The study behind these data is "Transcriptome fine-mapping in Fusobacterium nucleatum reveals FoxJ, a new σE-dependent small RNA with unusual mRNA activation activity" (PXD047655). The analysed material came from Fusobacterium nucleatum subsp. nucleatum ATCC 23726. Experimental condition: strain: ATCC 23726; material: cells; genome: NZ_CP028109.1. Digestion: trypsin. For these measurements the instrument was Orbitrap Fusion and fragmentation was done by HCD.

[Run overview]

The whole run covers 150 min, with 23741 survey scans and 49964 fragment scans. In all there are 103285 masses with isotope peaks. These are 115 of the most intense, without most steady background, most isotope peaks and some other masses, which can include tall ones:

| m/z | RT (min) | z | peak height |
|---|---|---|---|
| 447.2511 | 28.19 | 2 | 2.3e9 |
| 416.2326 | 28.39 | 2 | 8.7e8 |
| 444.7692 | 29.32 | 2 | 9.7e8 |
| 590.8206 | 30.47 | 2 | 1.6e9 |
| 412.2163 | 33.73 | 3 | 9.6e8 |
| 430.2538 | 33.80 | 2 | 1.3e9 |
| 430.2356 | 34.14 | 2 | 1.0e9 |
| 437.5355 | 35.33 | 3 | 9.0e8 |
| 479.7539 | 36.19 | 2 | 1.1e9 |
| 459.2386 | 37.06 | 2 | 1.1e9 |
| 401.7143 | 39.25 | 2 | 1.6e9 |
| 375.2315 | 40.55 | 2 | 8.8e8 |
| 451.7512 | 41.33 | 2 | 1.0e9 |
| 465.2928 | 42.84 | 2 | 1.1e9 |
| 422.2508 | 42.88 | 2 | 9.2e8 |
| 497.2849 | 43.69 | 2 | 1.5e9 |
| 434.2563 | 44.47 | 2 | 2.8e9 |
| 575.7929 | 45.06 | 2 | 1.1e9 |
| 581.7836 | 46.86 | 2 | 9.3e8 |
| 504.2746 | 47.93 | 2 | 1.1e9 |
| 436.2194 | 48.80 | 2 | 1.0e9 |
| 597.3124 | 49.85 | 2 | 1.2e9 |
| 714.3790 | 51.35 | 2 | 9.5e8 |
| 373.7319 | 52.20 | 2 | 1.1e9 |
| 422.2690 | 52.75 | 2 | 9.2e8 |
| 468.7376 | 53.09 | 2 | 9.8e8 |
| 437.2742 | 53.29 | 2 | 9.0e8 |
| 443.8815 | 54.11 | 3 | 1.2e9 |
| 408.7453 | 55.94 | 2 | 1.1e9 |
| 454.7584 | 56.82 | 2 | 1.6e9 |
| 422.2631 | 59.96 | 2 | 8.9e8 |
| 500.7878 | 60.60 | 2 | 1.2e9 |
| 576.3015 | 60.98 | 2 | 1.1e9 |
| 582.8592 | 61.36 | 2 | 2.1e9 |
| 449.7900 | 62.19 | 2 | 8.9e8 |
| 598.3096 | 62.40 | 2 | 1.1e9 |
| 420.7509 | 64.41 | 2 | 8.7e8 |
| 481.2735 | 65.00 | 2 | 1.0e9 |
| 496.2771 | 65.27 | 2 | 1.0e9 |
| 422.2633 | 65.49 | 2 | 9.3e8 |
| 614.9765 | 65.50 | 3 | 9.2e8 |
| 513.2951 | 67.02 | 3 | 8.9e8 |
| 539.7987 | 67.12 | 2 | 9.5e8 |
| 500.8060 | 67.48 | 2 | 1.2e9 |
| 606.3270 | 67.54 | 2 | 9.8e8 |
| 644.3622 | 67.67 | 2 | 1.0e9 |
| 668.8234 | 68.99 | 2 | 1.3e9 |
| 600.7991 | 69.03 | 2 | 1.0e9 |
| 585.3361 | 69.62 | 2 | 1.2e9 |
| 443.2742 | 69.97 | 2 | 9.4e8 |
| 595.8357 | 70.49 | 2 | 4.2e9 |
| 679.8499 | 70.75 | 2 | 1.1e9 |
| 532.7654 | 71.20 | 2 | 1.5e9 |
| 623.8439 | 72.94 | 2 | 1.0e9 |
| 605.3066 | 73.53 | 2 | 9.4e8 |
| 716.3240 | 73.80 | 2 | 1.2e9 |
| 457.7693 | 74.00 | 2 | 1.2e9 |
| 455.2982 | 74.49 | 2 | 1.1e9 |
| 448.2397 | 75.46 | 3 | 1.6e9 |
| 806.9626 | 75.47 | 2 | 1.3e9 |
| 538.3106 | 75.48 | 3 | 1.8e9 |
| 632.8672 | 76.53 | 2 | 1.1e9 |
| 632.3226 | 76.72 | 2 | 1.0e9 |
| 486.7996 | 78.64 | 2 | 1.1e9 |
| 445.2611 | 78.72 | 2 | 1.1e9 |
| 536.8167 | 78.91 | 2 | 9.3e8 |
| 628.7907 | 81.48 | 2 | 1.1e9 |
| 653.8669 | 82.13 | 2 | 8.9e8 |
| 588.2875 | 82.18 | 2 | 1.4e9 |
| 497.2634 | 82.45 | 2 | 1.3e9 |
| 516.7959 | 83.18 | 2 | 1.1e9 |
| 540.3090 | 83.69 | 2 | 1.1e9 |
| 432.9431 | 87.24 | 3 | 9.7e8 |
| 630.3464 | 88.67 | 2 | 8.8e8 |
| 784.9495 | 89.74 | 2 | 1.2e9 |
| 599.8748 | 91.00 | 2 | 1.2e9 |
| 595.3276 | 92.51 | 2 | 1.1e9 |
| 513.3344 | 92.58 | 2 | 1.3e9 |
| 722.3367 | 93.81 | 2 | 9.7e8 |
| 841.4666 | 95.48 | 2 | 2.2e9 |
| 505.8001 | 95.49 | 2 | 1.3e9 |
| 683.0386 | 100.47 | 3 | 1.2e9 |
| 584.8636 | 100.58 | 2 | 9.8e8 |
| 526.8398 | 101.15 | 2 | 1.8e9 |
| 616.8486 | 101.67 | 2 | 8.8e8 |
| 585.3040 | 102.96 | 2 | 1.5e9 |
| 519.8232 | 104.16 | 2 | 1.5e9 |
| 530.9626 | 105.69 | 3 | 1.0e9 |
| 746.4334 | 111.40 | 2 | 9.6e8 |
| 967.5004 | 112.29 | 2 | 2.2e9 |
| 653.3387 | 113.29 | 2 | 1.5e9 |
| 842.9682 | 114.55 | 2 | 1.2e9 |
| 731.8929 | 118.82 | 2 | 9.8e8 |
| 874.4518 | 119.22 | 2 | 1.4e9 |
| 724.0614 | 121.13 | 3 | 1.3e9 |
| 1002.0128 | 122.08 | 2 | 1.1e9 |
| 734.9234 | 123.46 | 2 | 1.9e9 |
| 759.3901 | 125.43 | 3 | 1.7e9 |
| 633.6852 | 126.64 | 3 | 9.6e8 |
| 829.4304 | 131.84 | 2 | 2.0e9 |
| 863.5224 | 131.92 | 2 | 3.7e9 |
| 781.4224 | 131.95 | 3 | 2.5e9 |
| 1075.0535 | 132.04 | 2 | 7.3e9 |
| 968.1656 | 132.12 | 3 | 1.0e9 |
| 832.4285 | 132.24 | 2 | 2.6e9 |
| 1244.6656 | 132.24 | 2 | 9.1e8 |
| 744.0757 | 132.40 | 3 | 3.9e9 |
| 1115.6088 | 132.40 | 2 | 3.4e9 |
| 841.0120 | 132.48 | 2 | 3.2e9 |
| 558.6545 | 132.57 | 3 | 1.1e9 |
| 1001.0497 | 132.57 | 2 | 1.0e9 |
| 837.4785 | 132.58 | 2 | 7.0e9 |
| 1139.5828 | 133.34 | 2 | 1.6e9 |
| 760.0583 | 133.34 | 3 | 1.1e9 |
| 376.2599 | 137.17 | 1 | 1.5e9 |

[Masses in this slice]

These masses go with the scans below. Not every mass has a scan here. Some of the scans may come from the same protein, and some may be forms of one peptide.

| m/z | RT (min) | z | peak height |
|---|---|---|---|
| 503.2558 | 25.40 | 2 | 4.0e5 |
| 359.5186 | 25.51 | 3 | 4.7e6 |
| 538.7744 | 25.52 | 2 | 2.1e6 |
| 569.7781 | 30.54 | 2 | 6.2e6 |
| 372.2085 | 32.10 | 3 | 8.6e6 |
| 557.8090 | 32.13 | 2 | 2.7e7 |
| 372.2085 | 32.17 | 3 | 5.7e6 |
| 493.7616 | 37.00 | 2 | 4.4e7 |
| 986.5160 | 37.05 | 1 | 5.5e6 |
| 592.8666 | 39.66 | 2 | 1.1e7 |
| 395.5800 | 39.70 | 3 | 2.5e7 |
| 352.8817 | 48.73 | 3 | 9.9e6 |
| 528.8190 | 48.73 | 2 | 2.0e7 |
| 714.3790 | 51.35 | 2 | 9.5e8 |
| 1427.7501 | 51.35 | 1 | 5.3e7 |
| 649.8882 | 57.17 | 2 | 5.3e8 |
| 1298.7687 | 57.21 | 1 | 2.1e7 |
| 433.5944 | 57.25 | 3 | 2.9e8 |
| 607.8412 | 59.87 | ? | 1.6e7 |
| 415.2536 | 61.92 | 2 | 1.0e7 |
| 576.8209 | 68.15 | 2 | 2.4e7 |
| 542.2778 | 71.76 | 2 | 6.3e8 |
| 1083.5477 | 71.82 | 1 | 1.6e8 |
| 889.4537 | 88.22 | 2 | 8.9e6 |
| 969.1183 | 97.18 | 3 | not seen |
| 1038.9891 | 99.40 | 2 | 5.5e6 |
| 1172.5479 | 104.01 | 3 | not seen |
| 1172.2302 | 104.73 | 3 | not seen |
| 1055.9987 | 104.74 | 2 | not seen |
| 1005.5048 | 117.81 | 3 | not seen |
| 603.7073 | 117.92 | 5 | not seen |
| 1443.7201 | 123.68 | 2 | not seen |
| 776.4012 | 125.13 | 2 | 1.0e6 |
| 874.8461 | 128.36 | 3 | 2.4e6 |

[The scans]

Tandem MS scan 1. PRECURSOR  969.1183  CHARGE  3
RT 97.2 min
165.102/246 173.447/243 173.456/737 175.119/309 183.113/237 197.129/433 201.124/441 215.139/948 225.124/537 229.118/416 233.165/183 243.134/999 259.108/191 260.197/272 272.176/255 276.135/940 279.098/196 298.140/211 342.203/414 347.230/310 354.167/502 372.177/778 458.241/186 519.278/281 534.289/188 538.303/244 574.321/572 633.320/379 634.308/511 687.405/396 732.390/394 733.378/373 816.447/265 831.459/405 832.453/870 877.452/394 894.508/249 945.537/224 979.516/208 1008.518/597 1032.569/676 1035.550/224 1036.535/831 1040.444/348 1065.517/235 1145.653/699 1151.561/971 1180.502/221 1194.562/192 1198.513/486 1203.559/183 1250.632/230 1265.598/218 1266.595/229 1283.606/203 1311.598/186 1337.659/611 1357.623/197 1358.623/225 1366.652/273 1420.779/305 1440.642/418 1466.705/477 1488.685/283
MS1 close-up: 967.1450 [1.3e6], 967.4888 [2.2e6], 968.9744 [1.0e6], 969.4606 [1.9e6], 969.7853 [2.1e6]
Sequences that fit:
- YDSAQGRFDGTIEVTDDGFVVNGDSIK: 99%
Source protein: Glyceraldehyde-3-phosphate dehydrogenase (gap, D5RAR0)
Peak assignments:
| m/z | ion |
|---|---|
| 260.197 | y(2) |
| 347.230 | y(3) |
| 519.278 | y(5) |
| 633.320 | y(6) |
| 732.390 | y(7) |
| 831.459 | y(8) |
| 1035.550 | y(10) |
| 1265.598 | y(12) |
| 1366.652 | y(13) |
| 279.098 | b(2) |
| 1040.444 | b(9) |
| 1198.513 | b(11) |
| 1311.598 | b(12) |
| 1440.642 | b(13) |
| 1180.502 | b(11)-18 |
| 1283.606 | a(12) |
| 1266.595 | y(12)+i |
Likely interfering peptide: ELEVESVDGYELGQEIK [z=2] - b(2) 243.134, b(3) 372.177, y(5) 574.321, y(6) 687.405, y(7) 816.447, y(8) 979.516, y(9) 1036.535, y(10) 1151.561, y(11) 1250.632, y(12) 1337.659, y(13) 1466.705

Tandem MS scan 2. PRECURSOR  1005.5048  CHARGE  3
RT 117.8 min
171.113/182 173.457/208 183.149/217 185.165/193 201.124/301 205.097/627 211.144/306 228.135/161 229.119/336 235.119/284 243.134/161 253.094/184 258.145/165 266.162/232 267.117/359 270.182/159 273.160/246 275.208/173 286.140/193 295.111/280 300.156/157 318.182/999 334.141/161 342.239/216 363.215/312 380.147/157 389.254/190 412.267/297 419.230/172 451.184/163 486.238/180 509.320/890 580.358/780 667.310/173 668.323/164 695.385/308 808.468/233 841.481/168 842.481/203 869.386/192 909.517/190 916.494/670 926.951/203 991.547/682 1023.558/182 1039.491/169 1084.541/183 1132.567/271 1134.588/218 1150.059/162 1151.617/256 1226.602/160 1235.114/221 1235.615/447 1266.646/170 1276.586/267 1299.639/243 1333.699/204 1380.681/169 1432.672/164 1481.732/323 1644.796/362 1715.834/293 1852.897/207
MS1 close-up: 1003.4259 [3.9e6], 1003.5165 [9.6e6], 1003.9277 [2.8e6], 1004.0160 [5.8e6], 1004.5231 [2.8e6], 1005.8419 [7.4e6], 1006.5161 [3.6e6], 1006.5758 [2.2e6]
Sequences that fit:
- FGIVEGLMTTIHAYTNDQNTLDAPHKK: 99%
Source protein: Glyceraldehyde-3-phosphate dehydrogenase (gap, D5RAR0)
Peak assignments:
| m/z | ion |
|---|---|
| 275.208 | y(2) |
| 412.267 | y(3) |
| 509.320 | y(4) |
| 580.358 | y(5) |
| 695.385 | y(6) |
| 808.468 | y(7) |
| 909.517 | y(8) |
| 1023.558 | y(9) |
| 1151.617 | y(10) |
| 1266.646 | y(11) |
| 1380.681 | y(12) |
| 1481.732 | y(13) |
| 1644.796 | y(14) |
| 1715.834 | y(15) |
| 1852.897 | y(16) |
| 926.951 | y(16)^2 |
| 1084.541 | y(19)^2 |
| 1150.059 | y(20)^2 |
| 1235.114 | y(22)^2 |
| 1299.639 | y(23)^2 |
| 205.097 | b(2) |
| 318.182 | b(3) |
| 1134.588 | y(10)-17 |
| 1226.602 | y(22)-17^2 |
| 171.113 | GI internal |
| 201.124 | VE-28 internal |
| 229.119 | VE internal |
| 235.119 | PH internal |
| 266.162 | HK internal |
| 270.182 | GIV internal |
| 286.140 | VEG internal |
| 300.156 | EGL internal |
| 334.141 | MTT internal |
| 363.215 | PHK internal |
| 1235.615 | y(22)^2+i |

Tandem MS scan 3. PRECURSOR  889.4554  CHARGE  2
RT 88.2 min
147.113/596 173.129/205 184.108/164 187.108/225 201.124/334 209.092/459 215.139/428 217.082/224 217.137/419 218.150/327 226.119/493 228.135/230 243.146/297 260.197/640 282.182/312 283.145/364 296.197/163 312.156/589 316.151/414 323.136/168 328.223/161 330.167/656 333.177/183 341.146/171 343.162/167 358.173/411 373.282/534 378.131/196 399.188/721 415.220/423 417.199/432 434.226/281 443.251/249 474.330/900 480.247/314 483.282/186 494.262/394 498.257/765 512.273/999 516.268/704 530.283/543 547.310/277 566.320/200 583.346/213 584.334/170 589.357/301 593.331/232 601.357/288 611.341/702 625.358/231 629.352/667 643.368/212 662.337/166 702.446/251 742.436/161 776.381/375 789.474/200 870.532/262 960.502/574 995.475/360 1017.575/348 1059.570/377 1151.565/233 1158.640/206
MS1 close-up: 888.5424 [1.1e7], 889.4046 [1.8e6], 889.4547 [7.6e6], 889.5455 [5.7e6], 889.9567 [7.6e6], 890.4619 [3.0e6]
Sequences that fit:
- NKDFDVVAINDLTDAK: 99%
Source protein: Glyceraldehyde-3-phosphate dehydrogenase (gap, D5RAR0)
Peak assignments:
| m/z | ion |
|---|---|
| 147.113 | y(1) |
| 218.150 | y(2) |
| 333.177 | y(3) |
| 434.226 | y(4) |
| 547.310 | y(5) |
| 662.337 | y(6) |
| 776.381 | y(7) |
| 960.502 | y(9) |
| 1059.570 | y(10) |
| 530.283 | y(10)^2 |
| 1158.640 | y(11) |
| 243.146 | b(2) |
| 358.173 | b(3) |
| 201.124 | y(2)-17 |
| 316.151 | y(3)-17 |
| 417.199 | y(4)-17 |
| 226.119 | b(2)-17 |
| 341.146 | b(3)-17 |
| 312.156 | DLT-18 internal |
| 330.167 | DLT internal |
| 343.162 | IND internal |
| 378.131 | DFD internal |

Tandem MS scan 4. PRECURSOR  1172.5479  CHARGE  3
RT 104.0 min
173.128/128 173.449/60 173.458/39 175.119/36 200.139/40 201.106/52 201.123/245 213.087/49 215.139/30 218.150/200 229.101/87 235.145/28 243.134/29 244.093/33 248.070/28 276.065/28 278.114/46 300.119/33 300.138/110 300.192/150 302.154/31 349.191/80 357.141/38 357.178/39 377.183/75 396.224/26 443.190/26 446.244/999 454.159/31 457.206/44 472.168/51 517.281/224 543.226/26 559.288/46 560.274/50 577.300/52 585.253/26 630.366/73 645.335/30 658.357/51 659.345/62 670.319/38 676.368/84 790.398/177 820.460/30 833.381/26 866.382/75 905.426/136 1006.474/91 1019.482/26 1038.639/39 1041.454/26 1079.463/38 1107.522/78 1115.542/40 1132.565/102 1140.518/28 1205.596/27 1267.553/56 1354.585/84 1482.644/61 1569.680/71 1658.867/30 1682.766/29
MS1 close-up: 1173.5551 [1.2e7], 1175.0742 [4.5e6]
Sequences that fit:
- TVVYNVNDNILDGSETVISGASC(cam)TTN(deam)C(cam)LAPMAK: 99%
Source protein: Glyceraldehyde-3-phosphate dehydrogenase (gap, D5RAR0)
Peak assignments:
| m/z | ion |
|---|---|
| 218.150 | y(2) |
| 349.191 | y(3) |
| 446.244 | y(4) |
| 517.281 | y(5) |
| 630.366 | y(6) |
| 1006.474 | y(9) |
| 1107.522 | y(10) |
| 1267.553 | y(11) |
| 1354.585 | y(12) |
| 1482.644 | y(14) |
| 1569.680 | y(15) |
| 1682.766 | y(16) |
| 201.123 | b(2) |
| 300.192 | b(3) |
| 577.300 | b(5) |
| 676.368 | b(6) |
| 1019.482 | b(9) |
| 1132.565 | b(10) |
| 200.139 | y(2)-18 |
| 559.288 | b(5)-18 |
| 560.274 | b(5)-17 |
| 658.357 | b(6)-18 |
| 659.345 | b(6)-17 |
| 1115.542 | b(10)-17 |
| 173.128 | a(2) |
| 201.106 | PM-28 internal |
| 229.101 | PM internal |
| 248.070 | SC(cam) internal |
| 276.065 | N(deam)C(cam) internal |
| 278.114 | YN internal |
| 300.138 | APM internal |
| 377.183 | VYN internal |
| 443.190 | NVND internal |
| 457.206 | NDNI internal |

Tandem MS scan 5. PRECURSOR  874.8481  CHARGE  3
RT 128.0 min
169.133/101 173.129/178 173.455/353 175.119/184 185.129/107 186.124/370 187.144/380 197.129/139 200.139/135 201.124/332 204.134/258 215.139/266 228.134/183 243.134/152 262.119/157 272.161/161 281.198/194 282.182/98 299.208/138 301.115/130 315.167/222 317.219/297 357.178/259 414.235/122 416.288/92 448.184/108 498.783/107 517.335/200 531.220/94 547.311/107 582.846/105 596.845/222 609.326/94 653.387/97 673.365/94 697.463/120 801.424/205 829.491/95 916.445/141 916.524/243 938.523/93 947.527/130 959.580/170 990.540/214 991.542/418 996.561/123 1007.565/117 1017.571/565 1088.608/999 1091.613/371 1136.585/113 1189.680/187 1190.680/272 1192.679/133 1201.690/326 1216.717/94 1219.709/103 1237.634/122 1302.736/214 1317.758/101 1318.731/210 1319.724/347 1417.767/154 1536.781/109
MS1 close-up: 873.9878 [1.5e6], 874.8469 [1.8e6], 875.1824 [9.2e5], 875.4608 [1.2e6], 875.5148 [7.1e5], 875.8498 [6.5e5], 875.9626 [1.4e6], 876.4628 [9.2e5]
Sequences that fit:
- GKLDGAAQRVPVITGSITELVTVLGK: 99%
Source protein: Glyceraldehyde-3-phosphate dehydrogenase (gap, D5RAR0)
Peak assignments:
| m/z | ion |
|---|---|
| 204.134 | y(2) |
| 317.219 | y(3) |
| 416.288 | y(4) |
| 517.335 | y(5) |
| 959.580 | y(9) |
| 1216.717 | y(12) |
| 1317.758 | y(13) |
| 186.124 | b(2) |
| 299.208 | b(3) |
| 414.235 | b(4) |
| 996.561 | b(10) |
| 498.783 | b(10)^2 |
| 547.311 | b(11)^2 |
| 1192.679 | b(12) |
| 596.845 | b(12)^2 |
| 653.387 | b(13)^2 |
| 947.527 | b(19)^2 |
| 281.198 | b(3)-18 |
| 282.182 | b(3)-17 |
| 938.523 | b(19)-18^2 |
| 1201.690 | b(24)-17^2 |
| 272.161 | ITG internal |
| 357.178 | LDGA internal |

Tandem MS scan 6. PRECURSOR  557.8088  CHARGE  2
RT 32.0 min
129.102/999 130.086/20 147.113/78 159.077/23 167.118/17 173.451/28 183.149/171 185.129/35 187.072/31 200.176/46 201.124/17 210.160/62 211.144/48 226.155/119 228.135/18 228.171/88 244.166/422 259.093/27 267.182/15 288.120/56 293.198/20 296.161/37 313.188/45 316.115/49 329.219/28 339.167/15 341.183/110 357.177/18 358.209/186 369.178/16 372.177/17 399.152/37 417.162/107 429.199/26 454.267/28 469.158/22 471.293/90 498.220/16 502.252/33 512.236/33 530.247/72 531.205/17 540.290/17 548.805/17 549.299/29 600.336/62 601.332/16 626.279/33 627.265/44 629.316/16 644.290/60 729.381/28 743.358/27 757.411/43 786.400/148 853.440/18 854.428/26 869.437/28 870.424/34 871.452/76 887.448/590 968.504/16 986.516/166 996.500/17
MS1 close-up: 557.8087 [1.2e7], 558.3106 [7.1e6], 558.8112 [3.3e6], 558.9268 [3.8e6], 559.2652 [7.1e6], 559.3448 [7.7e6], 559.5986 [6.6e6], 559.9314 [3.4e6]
Sequences that fit:
- KVTGEELNPK: 99%
Source protein: Metal-dependent carboxypeptidase (taq, D5RE17)
Peak assignments:
| m/z | ion |
|---|---|
| 147.113 | y(1) |
| 244.166 | y(2) |
| 358.209 | y(3) |
| 471.293 | y(4) |
| 600.336 | y(5) |
| 729.381 | y(6) |
| 786.400 | y(7) |
| 887.448 | y(8) |
| 986.516 | y(9) |
| 228.171 | b(2) |
| 329.219 | b(3) |
| 757.411 | b(7) |
| 871.452 | b(8) |
| 968.504 | b(9) |
| 129.102 | y(1)-18 |
| 130.086 | y(1)-17 |
| 226.155 | y(2)-18 |
| 341.183 | y(3)-17 |
| 454.267 | y(4)-17 |
| 869.437 | y(8)-18 |
| 870.424 | y(8)-17 |
| 210.160 | b(2)-18 |
| 211.144 | b(2)-17 |
| 853.440 | b(8)-18 |
| 854.428 | b(8)-17 |
| 200.176 | a(2) |
| 548.805 | precursor-18^2 |
| 549.299 | precursor-17^2 |
| 159.077 | TG internal |
| 187.072 | GE internal |
| 201.124 | VT internal |
| 228.135 | LN internal |
| 259.093 | EE internal |
| 288.120 | TGE internal |
| 316.115 | GEE internal |
| 339.167 | ELN-18 internal |
| 357.177 | ELN internal |
| 372.177 | EEL internal |
| 417.162 | TGEE internal |
| 429.199 | GEEL internal |

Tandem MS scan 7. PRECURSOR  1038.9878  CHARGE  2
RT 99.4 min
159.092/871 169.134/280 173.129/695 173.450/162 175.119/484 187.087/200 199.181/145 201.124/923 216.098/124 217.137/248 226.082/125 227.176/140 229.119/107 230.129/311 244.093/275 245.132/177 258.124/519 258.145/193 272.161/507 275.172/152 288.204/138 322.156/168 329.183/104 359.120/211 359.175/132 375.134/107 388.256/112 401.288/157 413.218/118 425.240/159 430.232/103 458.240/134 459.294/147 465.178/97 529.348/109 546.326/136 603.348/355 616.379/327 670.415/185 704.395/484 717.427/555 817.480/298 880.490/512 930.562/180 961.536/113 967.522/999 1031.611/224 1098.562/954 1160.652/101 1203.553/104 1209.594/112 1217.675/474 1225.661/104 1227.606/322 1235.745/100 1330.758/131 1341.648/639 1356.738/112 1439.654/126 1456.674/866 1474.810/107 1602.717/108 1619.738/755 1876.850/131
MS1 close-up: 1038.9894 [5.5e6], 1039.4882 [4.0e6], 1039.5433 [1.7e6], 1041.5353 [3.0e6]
Sequences that fit:
- TVAWYDNEMSYTSQLIR: 99%
Source protein: Glyceraldehyde-3-phosphate dehydrogenase (gap, D5RAR0)
Peak assignments:
| m/z | ion |
|---|---|
| 175.119 | y(1) |
| 288.204 | y(2) |
| 401.288 | y(3) |
| 529.348 | y(4) |
| 616.379 | y(5) |
| 717.427 | y(6) |
| 880.490 | y(7) |
| 967.522 | y(8) |
| 1098.562 | y(9) |
| 1227.606 | y(10) |
| 1341.648 | y(11) |
| 1456.674 | y(12) |
| 1619.738 | y(13) |
| 1876.850 | y(15) |
| 201.124 | b(2) |
| 272.161 | b(3) |
| 458.240 | b(4) |
| 1209.594 | y(10)-18 |
| 1439.654 | y(12)-17 |
| 1602.717 | y(13)-17 |
| 173.129 | a(2) |
| 199.181 | LI-28 internal |
| 216.098 | SQ internal |
| 226.082 | NE-18 internal |
| 227.176 | LI internal |
| 230.129 | AW-28 internal |
| 244.093 | NE internal |
| 258.124 | AW internal |
| 329.183 | SQL internal |
| 359.120 | DNE internal |
| 375.134 | NEM internal |
| 430.232 | TSQL internal |
| 465.178 | WYD internal |
| 159.092 | immonium W |
Likely interfering peptide: LMNEDGSLGETLLTGSALQK [z=2] - b(2) 245.132, y(2) 275.172, b(3) 359.175, y(3) 388.256, y(4) 459.294, y(5) 546.326, y(6) 603.348, y(7) 704.395, y(8) 817.480, y(9) 930.562, y(10) 1031.611, y(11) 1160.652, y(12) 1217.675, y(13) 1330.758, y(15) 1474.810

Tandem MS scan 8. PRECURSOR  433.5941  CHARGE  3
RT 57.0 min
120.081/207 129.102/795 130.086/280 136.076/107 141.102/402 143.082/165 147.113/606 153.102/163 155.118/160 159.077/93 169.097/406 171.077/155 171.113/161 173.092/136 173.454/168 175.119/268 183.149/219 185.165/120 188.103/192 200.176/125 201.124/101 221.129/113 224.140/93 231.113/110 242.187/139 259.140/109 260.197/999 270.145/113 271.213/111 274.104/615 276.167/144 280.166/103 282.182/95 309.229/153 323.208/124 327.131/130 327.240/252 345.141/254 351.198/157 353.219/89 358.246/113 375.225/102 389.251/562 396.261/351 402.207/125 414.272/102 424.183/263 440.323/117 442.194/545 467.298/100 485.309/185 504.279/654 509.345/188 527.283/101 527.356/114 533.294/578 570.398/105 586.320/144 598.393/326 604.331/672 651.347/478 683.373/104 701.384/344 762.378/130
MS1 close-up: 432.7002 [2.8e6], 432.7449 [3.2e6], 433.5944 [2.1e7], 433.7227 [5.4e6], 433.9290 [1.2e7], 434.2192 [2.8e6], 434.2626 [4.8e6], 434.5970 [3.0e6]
Sequences that fit:
- KVVISAPATGDLK: 99%
Source protein: Glyceraldehyde-3-phosphate dehydrogenase (gap, D5RAR0)
Peak assignments:
| m/z | ion |
|---|---|
| 147.113 | y(1) |
| 260.197 | y(2) |
| 375.225 | y(3) |
| 533.294 | y(5) |
| 604.331 | y(6) |
| 701.384 | y(7) |
| 351.198 | y(7)^2 |
| 327.240 | b(3) |
| 440.323 | b(4) |
| 527.356 | b(5) |
| 598.393 | b(6) |
| 129.102 | y(1)-18 |
| 130.086 | y(1)-17 |
| 242.187 | y(2)-18 |
| 586.320 | y(6)-18 |
| 683.373 | y(7)-18 |
| 309.229 | b(3)-18 |
| 155.118 | b(3)-18^2 |
| 509.345 | b(5)-18 |
| 200.176 | a(2) |
| 570.398 | a(6) |
| 270.145 | PAT internal |
| 274.104 | TGD internal |
| 345.141 | ATGD internal |
| 442.194 | PATGD internal |

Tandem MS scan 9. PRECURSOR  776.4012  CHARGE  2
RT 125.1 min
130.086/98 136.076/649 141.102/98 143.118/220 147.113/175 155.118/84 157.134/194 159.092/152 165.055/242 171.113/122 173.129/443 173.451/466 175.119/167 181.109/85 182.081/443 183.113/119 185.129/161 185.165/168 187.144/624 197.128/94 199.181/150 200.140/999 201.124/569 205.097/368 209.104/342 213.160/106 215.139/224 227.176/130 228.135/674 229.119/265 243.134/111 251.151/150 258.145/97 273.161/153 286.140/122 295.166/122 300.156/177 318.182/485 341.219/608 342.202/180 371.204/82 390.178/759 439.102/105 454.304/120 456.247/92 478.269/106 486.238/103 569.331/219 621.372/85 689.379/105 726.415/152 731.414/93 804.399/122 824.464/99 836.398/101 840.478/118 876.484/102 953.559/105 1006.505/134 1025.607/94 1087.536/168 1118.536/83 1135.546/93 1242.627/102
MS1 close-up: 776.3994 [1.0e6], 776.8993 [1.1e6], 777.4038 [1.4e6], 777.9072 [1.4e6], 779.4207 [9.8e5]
Sequences that fit:
- FGIVEGLMTTIHAY: 99%
Source protein: Glyceraldehyde-3-phosphate dehydrogenase (gap, D5RAR0)
Peak assignments:
| m/z | ion |
|---|---|
| 182.081 | y(1) |
| 390.178 | y(3) |
| 836.398 | y(7) |
| 1006.505 | y(9) |
| 1135.546 | y(10) |
| 205.097 | b(2) |
| 318.182 | b(3) |
| 286.140 | VEG internal |
| 300.156 | EGL internal |
| 342.202 | IVE internal |
| 136.076 | immonium Y |

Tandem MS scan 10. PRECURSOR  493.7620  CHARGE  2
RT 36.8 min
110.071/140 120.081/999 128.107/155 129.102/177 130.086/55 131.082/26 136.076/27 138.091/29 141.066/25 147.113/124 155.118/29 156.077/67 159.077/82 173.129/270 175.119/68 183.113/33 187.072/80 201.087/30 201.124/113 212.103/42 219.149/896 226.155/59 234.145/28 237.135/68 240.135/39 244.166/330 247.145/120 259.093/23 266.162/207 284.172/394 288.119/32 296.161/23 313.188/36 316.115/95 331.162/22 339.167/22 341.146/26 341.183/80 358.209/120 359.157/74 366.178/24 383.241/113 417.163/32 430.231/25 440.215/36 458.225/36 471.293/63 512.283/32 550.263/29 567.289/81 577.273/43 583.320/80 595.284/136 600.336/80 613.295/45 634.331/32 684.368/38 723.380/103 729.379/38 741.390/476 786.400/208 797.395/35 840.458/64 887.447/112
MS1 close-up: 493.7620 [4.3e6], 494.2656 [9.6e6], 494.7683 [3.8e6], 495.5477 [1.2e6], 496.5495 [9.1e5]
Compared with scan 6, this peptide measures about 128.09 Da lighter. Recurring here: that scan's y(1), y(2), y(3), y(4), y(5), y(6), y(7) and y(8). Moved by the same mass: that scan's b(3) to 201.124 (b(2) here).
Sequences that fit:
- VTGEELNPK: 99%
Source protein: Metal-dependent carboxypeptidase (taq, D5RE17)
Peak assignments:
| m/z | ion |
|---|---|
| 147.113 | y(1) |
| 244.166 | y(2) |
| 358.209 | y(3) |
| 471.293 | y(4) |
| 600.336 | y(5) |
| 729.379 | y(6) |
| 786.400 | y(7) |
| 887.447 | y(8) |
| 201.124 | b(2) |
| 129.102 | y(1)-18 |
| 130.086 | y(1)-17 |
| 226.155 | y(2)-18 |
| 341.183 | y(3)-17 |
| 183.113 | b(2)-18 |
| 240.135 | b(3)-18 |
| 173.129 | a(2) |
| 288.119 | TGE internal |
| 316.115 | GEE internal |
| 417.163 | TGEE internal |
Likely interfering peptide: FVGTAEVHK [z=2] - b(2) 247.145, y(2) 284.172, y(3) 383.241, y(4) 512.283, y(5) 583.320, y(6) 684.368, y(7) 741.390, y(8) 840.458

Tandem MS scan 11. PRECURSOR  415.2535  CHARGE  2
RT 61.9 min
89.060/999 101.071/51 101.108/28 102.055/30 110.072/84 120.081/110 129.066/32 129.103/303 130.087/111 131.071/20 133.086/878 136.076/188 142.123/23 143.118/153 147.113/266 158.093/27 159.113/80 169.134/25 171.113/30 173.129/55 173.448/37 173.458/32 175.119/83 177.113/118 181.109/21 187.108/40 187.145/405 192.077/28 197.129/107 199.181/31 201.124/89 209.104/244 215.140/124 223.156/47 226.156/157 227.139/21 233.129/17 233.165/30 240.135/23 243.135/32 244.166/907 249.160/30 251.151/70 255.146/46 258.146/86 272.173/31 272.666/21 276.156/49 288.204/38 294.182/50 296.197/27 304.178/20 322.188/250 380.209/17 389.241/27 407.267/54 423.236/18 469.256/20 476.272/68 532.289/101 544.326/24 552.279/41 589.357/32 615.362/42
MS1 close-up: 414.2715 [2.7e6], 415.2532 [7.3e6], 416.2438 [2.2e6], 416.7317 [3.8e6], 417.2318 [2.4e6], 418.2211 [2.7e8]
Sequences that fit:
- TLAHLFK: 90%
Source protein: Glyceraldehyde-3-phosphate dehydrogenase (gap, D5RAR0)
Peak assignments:
| m/z | ion |
|---|---|
| 147.113 | y(1) |
| 294.182 | y(2) |
| 407.267 | y(3) |
| 544.326 | y(4) |
| 272.666 | y(4)^2 |
| 615.362 | y(5) |
| 215.140 | b(2) |
| 423.236 | b(4) |
| 129.103 | y(1)-18 |
| 130.087 | y(1)-17 |
| 197.129 | b(2)-18 |
| 187.145 | a(2) |
| 101.108 | immonium K |
| 110.072 | immonium H |
| 120.081 | immonium F |

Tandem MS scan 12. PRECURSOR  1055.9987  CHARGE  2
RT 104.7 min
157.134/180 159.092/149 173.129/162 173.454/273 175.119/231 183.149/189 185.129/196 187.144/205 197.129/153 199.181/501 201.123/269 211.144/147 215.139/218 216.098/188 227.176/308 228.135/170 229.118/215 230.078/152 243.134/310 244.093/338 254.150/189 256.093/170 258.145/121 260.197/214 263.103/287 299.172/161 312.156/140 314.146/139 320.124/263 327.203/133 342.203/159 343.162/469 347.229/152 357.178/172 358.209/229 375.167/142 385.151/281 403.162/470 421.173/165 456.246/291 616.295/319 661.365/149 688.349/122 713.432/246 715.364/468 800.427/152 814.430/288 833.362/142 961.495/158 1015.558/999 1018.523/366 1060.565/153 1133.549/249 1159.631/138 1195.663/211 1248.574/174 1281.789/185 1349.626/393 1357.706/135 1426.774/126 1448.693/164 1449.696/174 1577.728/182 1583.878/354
Sequences that fit:
- FDGTIEVTDDGFVVN(-nh3)GDSIK: 70%
- something unlisted: 30%
Source protein: Glyceraldehyde-3-phosphate dehydrogenase (gap, D5RAR0), if the peptide is right
Peak assignments:
| m/z | ion |
|---|---|
| 260.197 | y(2) |
| 347.229 | y(3) |
| 616.295 | y(6) |
| 715.364 | y(7) |
| 814.430 | y(8) |
| 961.495 | y(9) |
| 1018.523 | y(10) |
| 1133.549 | y(11) |
| 1248.574 | y(12) |
| 1349.626 | y(13) |
| 1448.693 | y(14) |
| 1577.728 | y(15) |
| 263.103 | b(2) |
| 320.124 | b(3) |
| 421.173 | b(4) |
| 403.162 | b(4)-18 |
| 342.203 | IEV internal |
| 1449.696 | y(14)+i |

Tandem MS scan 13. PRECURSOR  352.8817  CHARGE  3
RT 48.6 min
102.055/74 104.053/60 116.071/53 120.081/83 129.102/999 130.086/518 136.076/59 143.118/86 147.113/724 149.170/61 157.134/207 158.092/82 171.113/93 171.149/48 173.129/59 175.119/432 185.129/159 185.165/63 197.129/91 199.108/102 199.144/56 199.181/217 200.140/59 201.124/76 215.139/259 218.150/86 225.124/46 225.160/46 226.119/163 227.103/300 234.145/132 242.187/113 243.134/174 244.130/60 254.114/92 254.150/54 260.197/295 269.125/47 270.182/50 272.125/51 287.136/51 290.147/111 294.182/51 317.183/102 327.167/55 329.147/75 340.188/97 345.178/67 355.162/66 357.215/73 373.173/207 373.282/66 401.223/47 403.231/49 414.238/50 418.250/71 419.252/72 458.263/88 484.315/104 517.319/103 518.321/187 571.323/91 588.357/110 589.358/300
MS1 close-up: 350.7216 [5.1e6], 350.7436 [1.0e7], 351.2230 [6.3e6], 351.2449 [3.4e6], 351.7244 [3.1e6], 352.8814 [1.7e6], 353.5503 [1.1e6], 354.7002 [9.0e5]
Sequences that fit:
- LKDTPEIIK: 99%
Source protein: Metal-dependent carboxypeptidase (taq, D5RE17)
Peak assignments:
| m/z | ion |
|---|---|
| 147.113 | y(1) |
| 260.197 | y(2) |
| 373.282 | y(3) |
| 234.145 | y(6)^3 |
| 242.187 | b(2) |
| 357.215 | b(3) |
| 458.263 | b(4) |
| 129.102 | y(1)-18 |
| 130.086 | y(1)-17 |
| 484.315 | y(4)-18 |
| 225.160 | b(2)-17 |
| 340.188 | b(3)-17 |
| 327.167 | KDT-18 internal |
| 345.178 | KDT internal |
| 102.055 | immonium E |

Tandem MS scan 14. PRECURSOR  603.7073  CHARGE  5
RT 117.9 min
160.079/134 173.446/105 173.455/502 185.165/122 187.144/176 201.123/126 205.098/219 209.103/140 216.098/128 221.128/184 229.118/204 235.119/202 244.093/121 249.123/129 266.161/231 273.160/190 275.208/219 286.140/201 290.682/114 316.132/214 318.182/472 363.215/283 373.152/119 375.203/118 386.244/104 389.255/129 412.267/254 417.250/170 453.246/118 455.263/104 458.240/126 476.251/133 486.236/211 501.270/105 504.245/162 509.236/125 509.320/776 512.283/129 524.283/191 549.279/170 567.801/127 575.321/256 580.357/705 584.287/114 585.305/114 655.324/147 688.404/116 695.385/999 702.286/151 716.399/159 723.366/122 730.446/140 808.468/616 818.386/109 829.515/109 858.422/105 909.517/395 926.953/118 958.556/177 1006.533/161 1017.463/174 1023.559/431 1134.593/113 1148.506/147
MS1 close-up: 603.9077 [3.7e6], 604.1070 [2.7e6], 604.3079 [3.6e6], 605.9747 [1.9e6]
The same neutral mass as scan 2, in a different charge state and at about the same time. Shared peaks include that scan's y(3), y(4), y(5), y(6), y(7), y(8), y(9) and y(16)^2.
Sequences that fit:
- FGIVEGLMTTIHAYTNDQNTLDAPHKK: 99%
Source protein: Glyceraldehyde-3-phosphate dehydrogenase (gap, D5RAR0)
Peak assignments:
| m/z | ion |
|---|---|
| 275.208 | y(2) |
| 412.267 | y(3) |
| 509.320 | y(4) |
| 580.357 | y(5) |
| 290.682 | y(5)^2 |
| 695.385 | y(6) |
| 808.468 | y(7) |
| 909.517 | y(8) |
| 455.263 | y(8)^2 |
| 1023.559 | y(9) |
| 512.283 | y(9)^2 |
| 858.422 | y(15)^2 |
| 926.953 | y(16)^2 |
| 723.366 | y(19)^3 |
| 205.098 | b(2) |
| 318.182 | b(3) |
| 417.250 | b(4) |
| 716.399 | b(7) |
| 1006.533 | y(9)-17 |
| 1134.593 | y(10)-17 |
| 567.801 | y(10)-17^2 |
| 585.305 | b(6)-18 |
| 389.255 | a(4) |
| 688.404 | a(7) |
| 201.123 | VE-28 internal |
| 209.103 | HA internal |
| 216.098 | TN internal |
| 229.118 | VE internal |
| 235.119 | PH internal |
| 244.093 | DQ internal |
| 266.161 | HK internal |
| 286.140 | VEG internal |
| 363.215 | PHK internal |
| 453.246 | TTIH internal |

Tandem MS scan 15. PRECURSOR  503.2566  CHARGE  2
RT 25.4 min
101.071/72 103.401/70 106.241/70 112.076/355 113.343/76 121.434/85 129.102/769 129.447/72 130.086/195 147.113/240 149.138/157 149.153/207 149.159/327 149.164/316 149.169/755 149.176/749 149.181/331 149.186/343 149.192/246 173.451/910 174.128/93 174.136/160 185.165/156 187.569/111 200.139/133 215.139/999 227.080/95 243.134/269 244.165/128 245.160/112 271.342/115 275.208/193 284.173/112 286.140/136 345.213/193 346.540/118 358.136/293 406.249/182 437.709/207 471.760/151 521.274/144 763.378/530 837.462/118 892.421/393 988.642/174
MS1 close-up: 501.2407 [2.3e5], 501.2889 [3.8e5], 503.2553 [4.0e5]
Sequences that fit:
- LENQDMKK: 99%
Source protein: Metal-dependent carboxypeptidase (taq, D5RE17)
Peak assignments:
| m/z | ion |
|---|---|
| 147.113 | y(1) |
| 275.208 | y(2) |
| 406.249 | y(3) |
| 521.274 | y(4) |
| 763.378 | y(6) |
| 892.421 | y(7) |
| 243.134 | b(2) |
| 129.102 | y(1)-18 |
| 130.086 | y(1)-17 |
| 437.709 | y(7)-18^2 |
| 215.139 | a(2) |
| 358.136 | NQD internal |
| 101.071 | immonium Q |

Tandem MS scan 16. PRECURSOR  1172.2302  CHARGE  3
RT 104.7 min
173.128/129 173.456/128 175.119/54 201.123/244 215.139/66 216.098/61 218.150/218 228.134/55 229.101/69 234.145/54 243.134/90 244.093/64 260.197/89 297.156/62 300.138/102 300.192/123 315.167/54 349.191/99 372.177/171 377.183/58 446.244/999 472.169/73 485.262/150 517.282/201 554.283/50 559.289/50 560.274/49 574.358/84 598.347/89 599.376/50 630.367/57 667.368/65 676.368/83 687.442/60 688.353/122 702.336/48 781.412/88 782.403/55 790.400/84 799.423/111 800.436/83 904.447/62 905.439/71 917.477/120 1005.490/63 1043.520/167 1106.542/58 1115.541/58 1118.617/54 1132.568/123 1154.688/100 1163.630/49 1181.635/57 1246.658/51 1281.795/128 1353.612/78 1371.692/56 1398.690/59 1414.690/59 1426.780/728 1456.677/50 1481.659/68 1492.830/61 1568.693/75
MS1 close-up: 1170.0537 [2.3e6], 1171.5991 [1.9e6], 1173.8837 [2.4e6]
Relative to scan 4, the neutral mass is about 0.95 Da lighter. Shared peaks include scan 4's b(3), b(6), b(10), y(2), y(3), y(4), y(5) and y(6). Shifted by that mass: that scan's y(12) to 1353.612, y(14) to 1481.659, y(15) to 1568.693.
Sequences that fit:
- TVVYNVNDNILDGSETVISGASC(cam)TTNC(cam)LAPMAK: 90%
- TVVYNVNDNVLDGTETVISGASC(cam)TTNC(cam)LAPMAK: 10%
Different peptides fit this precursor.
Source protein: Glyceraldehyde-3-phosphate dehydrogenase (gap, D5RAR0)
Peak assignments, taking the likeliest candidate:
| m/z | ion |
|---|---|
| 218.150 | y(2) |
| 349.191 | y(3) |
| 446.244 | y(4) |
| 517.282 | y(5) |
| 630.367 | y(6) |
| 904.447 | y(8) |
| 1005.490 | y(9) |
| 1106.542 | y(10) |
| 1353.612 | y(12) |
| 1481.659 | y(14) |
| 1568.693 | y(15) |
| 201.123 | b(2) |
| 300.192 | b(3) |
| 676.368 | b(6) |
| 905.439 | b(8) |
| 1132.568 | b(10) |
| 559.289 | b(5)-18 |
| 560.274 | b(5)-17 |
| 1115.541 | b(10)-17 |
| 173.128 | a(2) |
| 216.098 | TN internal |
| 228.134 | NI internal |
| 229.101 | PM internal |
| 300.138 | APM internal |
| 377.183 | VYN internal |

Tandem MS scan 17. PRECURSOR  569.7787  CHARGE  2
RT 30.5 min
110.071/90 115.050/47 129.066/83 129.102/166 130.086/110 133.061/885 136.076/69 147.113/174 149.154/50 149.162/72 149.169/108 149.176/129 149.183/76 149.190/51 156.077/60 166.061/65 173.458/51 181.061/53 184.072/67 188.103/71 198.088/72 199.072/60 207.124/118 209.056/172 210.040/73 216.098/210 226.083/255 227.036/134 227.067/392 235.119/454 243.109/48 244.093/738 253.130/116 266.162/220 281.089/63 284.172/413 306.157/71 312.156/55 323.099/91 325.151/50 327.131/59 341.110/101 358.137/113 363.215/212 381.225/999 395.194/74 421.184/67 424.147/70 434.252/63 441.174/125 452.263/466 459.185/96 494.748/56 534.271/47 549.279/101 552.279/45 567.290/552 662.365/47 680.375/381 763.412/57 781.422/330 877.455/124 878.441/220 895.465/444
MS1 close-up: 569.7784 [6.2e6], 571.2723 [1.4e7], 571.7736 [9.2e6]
Sequences that fit:
- DQNTLDAPHK: 99%
Source protein: Glyceraldehyde-3-phosphate dehydrogenase (gap, D5RAR0)
Peak assignments:
| m/z | ion |
|---|---|
| 147.113 | y(1) |
| 284.172 | y(2) |
| 381.225 | y(3) |
| 452.263 | y(4) |
| 567.290 | y(5) |
| 680.375 | y(6) |
| 781.422 | y(7) |
| 895.465 | y(8) |
| 244.093 | b(2) |
| 358.137 | b(3) |
| 459.185 | b(4) |
| 129.102 | y(1)-18 |
| 130.086 | y(1)-17 |
| 266.162 | y(2)-18 |
| 363.215 | y(3)-18 |
| 434.252 | y(4)-18 |
| 549.279 | y(5)-18 |
| 662.365 | y(6)-18 |
| 763.412 | y(7)-18 |
| 877.455 | y(8)-18 |
| 878.441 | y(8)-17 |
| 226.083 | b(2)-18 |
| 227.067 | b(2)-17 |
| 341.110 | b(3)-17 |
| 441.174 | b(4)-18 |
| 216.098 | a(2) |
| 207.124 | PH-28 internal |
| 235.119 | PH internal |
| 243.109 | QN internal |
| 306.157 | APH internal |
| 421.184 | DAPH internal |
| 110.071 | immonium H |

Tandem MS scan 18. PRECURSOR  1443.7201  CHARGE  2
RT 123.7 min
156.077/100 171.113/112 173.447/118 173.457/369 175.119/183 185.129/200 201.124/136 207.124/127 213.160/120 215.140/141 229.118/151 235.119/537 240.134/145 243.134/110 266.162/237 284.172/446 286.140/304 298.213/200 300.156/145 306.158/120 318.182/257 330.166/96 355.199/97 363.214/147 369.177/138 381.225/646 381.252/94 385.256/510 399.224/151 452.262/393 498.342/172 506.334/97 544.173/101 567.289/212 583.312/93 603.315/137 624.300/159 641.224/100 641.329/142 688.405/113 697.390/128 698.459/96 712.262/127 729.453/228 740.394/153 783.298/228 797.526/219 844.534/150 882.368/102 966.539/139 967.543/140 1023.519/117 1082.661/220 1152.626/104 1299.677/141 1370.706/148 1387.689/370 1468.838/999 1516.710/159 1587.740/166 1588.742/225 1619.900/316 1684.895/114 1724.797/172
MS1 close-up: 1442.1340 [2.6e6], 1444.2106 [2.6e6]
Against scan 2, this peptide measures about 128.07 Da lighter. Shared peaks include that scan's b(3). Moved by the same mass: that scan's y(14) to 1516.710 (y(13) here), y(15) to 1587.740 (y(14) here), y(16) to 1724.797 (y(15) here).
Sequences that fit:
- FGIVEGLMTTIHAYTNDQNTLDAPHK: 90%
Source protein: Glyceraldehyde-3-phosphate dehydrogenase (gap, D5RAR0)
Peak assignments:
| m/z | ion |
|---|---|
| 284.172 | y(2) |
| 381.225 | y(3) |
| 452.262 | y(4) |
| 567.289 | y(5) |
| 1023.519 | y(9) |
| 1516.710 | y(13) |
| 1587.740 | y(14) |
| 1724.797 | y(15) |
| 318.182 | b(3) |
| 603.315 | b(6) |
| 1299.677 | b(12) |
| 1370.706 | b(13) |
| 266.162 | y(2)-18 |
| 363.214 | y(3)-18 |
| 286.140 | VEG internal |
| 300.156 | EGL internal |
| 306.158 | APH internal |
| 330.166 | TLD internal |
| 399.224 | GIVE internal |
| 1588.742 | y(14)+i |

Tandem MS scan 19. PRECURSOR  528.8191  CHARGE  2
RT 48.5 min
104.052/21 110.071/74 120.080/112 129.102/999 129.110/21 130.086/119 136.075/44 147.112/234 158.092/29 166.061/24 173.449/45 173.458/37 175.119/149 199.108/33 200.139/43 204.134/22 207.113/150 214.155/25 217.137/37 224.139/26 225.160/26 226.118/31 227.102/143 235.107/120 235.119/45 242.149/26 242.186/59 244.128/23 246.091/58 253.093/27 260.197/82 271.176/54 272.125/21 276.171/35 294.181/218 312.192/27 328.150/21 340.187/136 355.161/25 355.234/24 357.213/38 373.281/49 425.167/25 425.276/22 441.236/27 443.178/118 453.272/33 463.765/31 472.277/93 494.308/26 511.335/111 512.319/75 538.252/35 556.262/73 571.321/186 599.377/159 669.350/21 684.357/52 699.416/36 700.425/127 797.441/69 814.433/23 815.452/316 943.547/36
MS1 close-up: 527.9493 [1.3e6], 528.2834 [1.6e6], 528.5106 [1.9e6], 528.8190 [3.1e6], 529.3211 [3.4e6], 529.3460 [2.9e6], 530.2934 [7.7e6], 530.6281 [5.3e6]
The same neutral mass as scan 13, in a different charge state and at about the same time. Shared peaks include that scan's b(2), b(3), y(1), y(2) and y(3).
Sequences that fit:
- LKDTPEIIK: 99%
Source protein: Metal-dependent carboxypeptidase (taq, D5RE17)
Peak assignments:
| m/z | ion |
|---|---|
| 147.112 | y(1) |
| 260.197 | y(2) |
| 373.281 | y(3) |
| 599.377 | y(5) |
| 700.425 | y(6) |
| 815.452 | y(7) |
| 943.547 | y(8) |
| 472.277 | y(8)^2 |
| 242.186 | b(2) |
| 357.213 | b(3) |
| 684.357 | b(6) |
| 797.441 | b(7) |
| 129.102 | y(1)-18 |
| 130.086 | y(1)-17 |
| 463.765 | y(8)-17^2 |
| 225.160 | b(2)-17 |
| 340.187 | b(3)-17 |
| 441.236 | b(4)-17 |
| 328.150 | TPE internal |
| 443.178 | DTPE internal |
| 453.272 | PEII internal |

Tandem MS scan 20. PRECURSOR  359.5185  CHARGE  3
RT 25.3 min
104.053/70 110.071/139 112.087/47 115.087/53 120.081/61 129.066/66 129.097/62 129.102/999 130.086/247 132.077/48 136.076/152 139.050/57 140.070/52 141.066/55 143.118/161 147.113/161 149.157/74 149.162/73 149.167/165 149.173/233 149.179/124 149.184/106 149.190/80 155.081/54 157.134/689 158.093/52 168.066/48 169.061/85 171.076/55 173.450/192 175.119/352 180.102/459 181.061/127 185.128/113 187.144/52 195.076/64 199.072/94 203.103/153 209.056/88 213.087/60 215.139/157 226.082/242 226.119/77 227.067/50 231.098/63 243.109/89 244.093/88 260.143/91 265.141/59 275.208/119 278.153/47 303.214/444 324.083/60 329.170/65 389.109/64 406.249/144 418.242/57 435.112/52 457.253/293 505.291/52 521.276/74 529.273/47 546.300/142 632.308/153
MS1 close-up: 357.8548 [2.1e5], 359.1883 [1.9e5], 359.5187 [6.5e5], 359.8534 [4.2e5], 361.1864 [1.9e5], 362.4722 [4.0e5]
Relative to scan 15, the neutral mass is about 71.04 Da heavier. Recurring here: that scan's y(1), y(2), y(3) and y(4).
Sequences that fit:
- ALENQDMKK: 99%
Source protein: Metal-dependent carboxypeptidase (taq, D5RE17)
Peak assignments:
| m/z | ion |
|---|---|
| 147.113 | y(1) |
| 275.208 | y(2) |
| 406.249 | y(3) |
| 521.276 | y(4) |
| 185.128 | b(2) |
| 129.102 | y(1)-18 |
| 130.086 | y(1)-17 |
| 632.308 | y(5)-17 |
| 157.134 | a(2) |
| 104.053 | immonium M |

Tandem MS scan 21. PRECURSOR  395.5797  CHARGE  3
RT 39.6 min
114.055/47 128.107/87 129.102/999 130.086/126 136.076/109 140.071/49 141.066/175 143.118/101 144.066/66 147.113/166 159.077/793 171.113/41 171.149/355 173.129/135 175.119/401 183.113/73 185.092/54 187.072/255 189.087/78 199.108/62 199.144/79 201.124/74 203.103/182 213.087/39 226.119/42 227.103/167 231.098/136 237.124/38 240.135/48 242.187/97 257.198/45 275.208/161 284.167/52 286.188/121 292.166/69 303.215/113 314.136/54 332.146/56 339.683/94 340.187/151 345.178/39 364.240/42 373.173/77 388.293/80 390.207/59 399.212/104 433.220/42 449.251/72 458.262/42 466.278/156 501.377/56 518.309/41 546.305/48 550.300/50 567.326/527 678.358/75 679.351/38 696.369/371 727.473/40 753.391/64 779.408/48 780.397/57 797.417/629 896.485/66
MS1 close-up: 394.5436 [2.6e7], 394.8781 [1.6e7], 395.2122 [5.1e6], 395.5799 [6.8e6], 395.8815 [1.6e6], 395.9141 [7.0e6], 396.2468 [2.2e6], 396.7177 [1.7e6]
Compared with scan 19, the neutral mass is about 128.09 Da heavier. Recurring here: scan 19's b(2) and y(1). Shifted by that mass: that scan's y(2) to 388.293 (y(3) here), y(3) to 501.377 (y(4) here), y(5) to 727.473 (y(6) here).
Sequences that fit:
- LKDTPEIIKK: 90%
Source protein: Metal-dependent carboxypeptidase (taq, D5RE17)
Peak assignments:
| m/z | ion |
|---|---|
| 147.113 | y(1) |
| 275.208 | y(2) |
| 388.293 | y(3) |
| 501.377 | y(4) |
| 727.473 | y(6) |
| 364.240 | y(6)^2 |
| 242.187 | b(2) |
| 458.262 | b(4) |
| 129.102 | y(1)-18 |
| 130.086 | y(1)-17 |
| 257.198 | y(2)-18 |
| 340.187 | b(3)-17 |
Likely interfering peptide: DAVVTETYKR [z=3] - y(1) 175.119, b(2) 187.072, y(2) 303.215, y(3) 466.278, y(4) 567.326, y(5) 696.369, y(6) 797.417, y(7) 896.485

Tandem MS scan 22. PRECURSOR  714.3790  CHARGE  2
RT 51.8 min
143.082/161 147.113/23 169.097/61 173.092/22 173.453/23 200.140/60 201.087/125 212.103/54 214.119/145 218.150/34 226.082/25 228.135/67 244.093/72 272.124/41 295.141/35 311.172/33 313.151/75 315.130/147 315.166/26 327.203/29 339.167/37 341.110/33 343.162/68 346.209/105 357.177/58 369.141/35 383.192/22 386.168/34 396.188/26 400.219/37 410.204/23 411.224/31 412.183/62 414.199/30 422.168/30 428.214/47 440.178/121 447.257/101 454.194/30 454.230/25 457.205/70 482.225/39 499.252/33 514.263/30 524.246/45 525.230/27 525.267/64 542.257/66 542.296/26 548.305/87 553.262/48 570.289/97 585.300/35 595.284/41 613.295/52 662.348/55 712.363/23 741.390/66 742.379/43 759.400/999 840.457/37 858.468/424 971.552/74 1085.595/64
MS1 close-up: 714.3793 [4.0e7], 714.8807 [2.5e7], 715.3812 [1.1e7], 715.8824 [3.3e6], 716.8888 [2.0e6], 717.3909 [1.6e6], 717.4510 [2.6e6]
Sequences that fit:
- AAAENIVPNTTGAAK: 99%
Source protein: Glyceraldehyde-3-phosphate dehydrogenase (gap, D5RAR0)
Peak assignments:
| m/z | ion |
|---|---|
| 147.113 | y(1) |
| 218.150 | y(2) |
| 346.209 | y(4) |
| 447.257 | y(5) |
| 548.305 | y(6) |
| 662.348 | y(7) |
| 759.400 | y(8) |
| 858.468 | y(9) |
| 971.552 | y(10) |
| 1085.595 | y(11) |
| 143.082 | b(2) |
| 214.119 | b(3) |
| 343.162 | b(4) |
| 457.205 | b(5) |
| 570.289 | b(6) |
| 200.140 | y(2)-18 |
| 741.390 | y(8)-18 |
| 742.379 | y(8)-17 |
| 840.457 | y(9)-18 |
| 440.178 | b(5)-17 |
| 553.262 | b(6)-17 |
| 315.166 | a(4) |
| 542.296 | a(6) |
| 173.092 | AE-28 internal |
| 201.087 | AE internal |
| 212.103 | PN internal |
| 226.082 | EN-18 internal |
| 228.135 | NI internal |
| 244.093 | EN internal |
| 272.124 | AAE internal |
| 295.141 | PNT-18 internal |
| 311.172 | VPN internal |
| 313.151 | PNT internal |
| 315.130 | AEN internal |
| 327.203 | NIV internal |
| 339.167 | ENI-18 internal |
| 357.177 | ENI internal |
| 386.168 | AAEN internal |
| 414.199 | PNTT internal |
| 428.214 | AENI internal |
| 542.257 | PNTTGA internal |

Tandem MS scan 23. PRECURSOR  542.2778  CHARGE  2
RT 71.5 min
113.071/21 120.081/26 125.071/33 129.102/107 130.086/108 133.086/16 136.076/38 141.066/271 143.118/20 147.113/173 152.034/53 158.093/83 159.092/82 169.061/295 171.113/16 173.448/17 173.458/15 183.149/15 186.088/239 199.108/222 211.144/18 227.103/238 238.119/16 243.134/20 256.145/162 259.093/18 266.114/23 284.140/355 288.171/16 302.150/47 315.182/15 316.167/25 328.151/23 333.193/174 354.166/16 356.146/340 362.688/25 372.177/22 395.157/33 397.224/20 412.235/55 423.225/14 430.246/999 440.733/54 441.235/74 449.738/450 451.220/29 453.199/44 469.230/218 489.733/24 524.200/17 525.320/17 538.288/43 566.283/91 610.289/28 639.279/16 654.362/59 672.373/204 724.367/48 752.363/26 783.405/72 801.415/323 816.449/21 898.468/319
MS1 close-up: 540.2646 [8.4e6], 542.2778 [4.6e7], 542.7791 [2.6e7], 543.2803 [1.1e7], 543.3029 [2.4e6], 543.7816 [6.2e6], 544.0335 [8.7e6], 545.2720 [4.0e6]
Sequences that fit:
- ANPEELPWK: 99%
Source protein: Glyceraldehyde-3-phosphate dehydrogenase (gap, D5RAR0)
Peak assignments:
| m/z | ion |
|---|---|
| 147.113 | y(1) |
| 333.193 | y(2) |
| 430.246 | y(3) |
| 672.373 | y(5) |
| 801.415 | y(6) |
| 898.468 | y(7) |
| 449.738 | y(7)^2 |
| 186.088 | b(2) |
| 129.102 | y(1)-18 |
| 130.086 | y(1)-17 |
| 315.182 | y(2)-18 |
| 316.167 | y(2)-17 |
| 412.235 | y(3)-18 |
| 525.320 | y(4)-18 |
| 654.362 | y(5)-18 |
| 783.405 | y(6)-18 |
| 440.733 | y(7)-18^2 |
| 169.061 | b(2)-17 |
| 266.114 | b(3)-17 |
| 395.157 | b(4)-17 |
| 524.200 | b(5)-17 |
| 158.093 | a(2) |
| 183.149 | LP-28 internal |
| 199.108 | PE-28 internal |
| 211.144 | LP internal |
| 227.103 | PE internal |
| 243.134 | EL internal |
| 256.145 | PW-28 internal |
| 259.093 | EE internal |
| 284.140 | PW internal |
| 354.166 | EEL-18 internal |
| 356.146 | PEE internal |
| 372.177 | EEL internal |
| 397.224 | LPW internal |
| 469.230 | PEEL internal |
| 566.283 | PEELP internal |
| 752.363 | PEELPW internal |
| 159.092 | immonium W |

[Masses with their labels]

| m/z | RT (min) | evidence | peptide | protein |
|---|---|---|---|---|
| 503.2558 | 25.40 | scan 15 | LENQDMKK | taq |
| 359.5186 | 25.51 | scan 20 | ALENQDMKK | taq |
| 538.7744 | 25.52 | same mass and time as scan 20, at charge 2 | ALENQDMKK | taq |
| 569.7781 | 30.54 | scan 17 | DQNTLDAPHK | gap |
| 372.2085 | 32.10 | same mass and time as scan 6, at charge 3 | KVTGEELNPK | taq |
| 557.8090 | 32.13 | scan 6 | KVTGEELNPK | taq |
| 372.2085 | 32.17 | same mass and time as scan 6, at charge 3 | KVTGEELNPK | taq |
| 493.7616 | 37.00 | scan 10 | VTGEELNPK | taq |
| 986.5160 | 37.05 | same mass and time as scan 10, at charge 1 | VTGEELNPK | taq |
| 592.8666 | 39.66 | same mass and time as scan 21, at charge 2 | LKDTPEIIKK | taq |
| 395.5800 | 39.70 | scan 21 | LKDTPEIIKK | taq |
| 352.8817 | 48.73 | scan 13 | LKDTPEIIK | taq |
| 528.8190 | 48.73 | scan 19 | LKDTPEIIK | taq |
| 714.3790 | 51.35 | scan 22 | AAAENIVPNTTGAAK | gap |
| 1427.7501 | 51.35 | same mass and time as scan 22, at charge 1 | AAAENIVPNTTGAAK | gap |
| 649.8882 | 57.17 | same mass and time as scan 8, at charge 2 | KVVISAPATGDLK | gap |
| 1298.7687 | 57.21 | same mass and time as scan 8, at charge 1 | KVVISAPATGDLK | gap |
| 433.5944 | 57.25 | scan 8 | KVVISAPATGDLK | gap |
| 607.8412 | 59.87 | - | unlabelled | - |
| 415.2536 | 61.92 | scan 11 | TLAHLFK | gap |
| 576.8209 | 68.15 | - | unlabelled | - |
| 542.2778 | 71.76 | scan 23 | ANPEELPWK | gap |
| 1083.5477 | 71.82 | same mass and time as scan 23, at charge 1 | ANPEELPWK | gap |
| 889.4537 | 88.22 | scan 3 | NKDFDVVAINDLTDAK | gap |
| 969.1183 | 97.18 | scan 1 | YDSAQGRFDGTIEVTDDGFVVNGDSIK | gap |
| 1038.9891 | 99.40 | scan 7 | TVAWYDNEMSYTSQLIR | gap |
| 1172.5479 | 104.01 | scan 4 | TVVYNVNDNILDGSETVISGASC(cam)TTN(deam)C(cam)LAPMAK | gap |
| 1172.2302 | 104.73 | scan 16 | TVVYNVNDNILDGSETVISGASC(cam)TTNC(cam)LAPMAK | gap |
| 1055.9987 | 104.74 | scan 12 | FDGTIEVTDDGFVVN(-nh3)GDSIK (uncertain) | gap, if the peptide is right |
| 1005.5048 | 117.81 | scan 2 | FGIVEGLMTTIHAYTNDQNTLDAPHKK | gap |
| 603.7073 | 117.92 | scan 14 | FGIVEGLMTTIHAYTNDQNTLDAPHKK | gap |
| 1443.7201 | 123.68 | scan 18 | FGIVEGLMTTIHAYTNDQNTLDAPHK | gap |
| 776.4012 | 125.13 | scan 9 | FGIVEGLMTTIHAY | gap |
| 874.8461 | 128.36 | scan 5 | GKLDGAAQRVPVITGSITELVTVLGK | gap |

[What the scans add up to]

- Scans 1, 2, 3, 4, 5, 7, 8, 9, 11, 14, 16, 17, 18, 22 and 23: 13 peptides of Glyceraldehyde-3-phosphate dehydrogenase (gap, D5RAR0). These scans cover residues 24-73, 78-86, 116-161, 167-193, 201-215, 226-251 and 309-325 of its 335 residues. Scan 12 may belong here too.
- Scans 6, 10, 13, 15, 19, 20 and 21: 6 peptides of Metal-dependent carboxypeptidase (taq, D5RE17). These scans cover residues 439-447 and 462-480 of its 496 residues.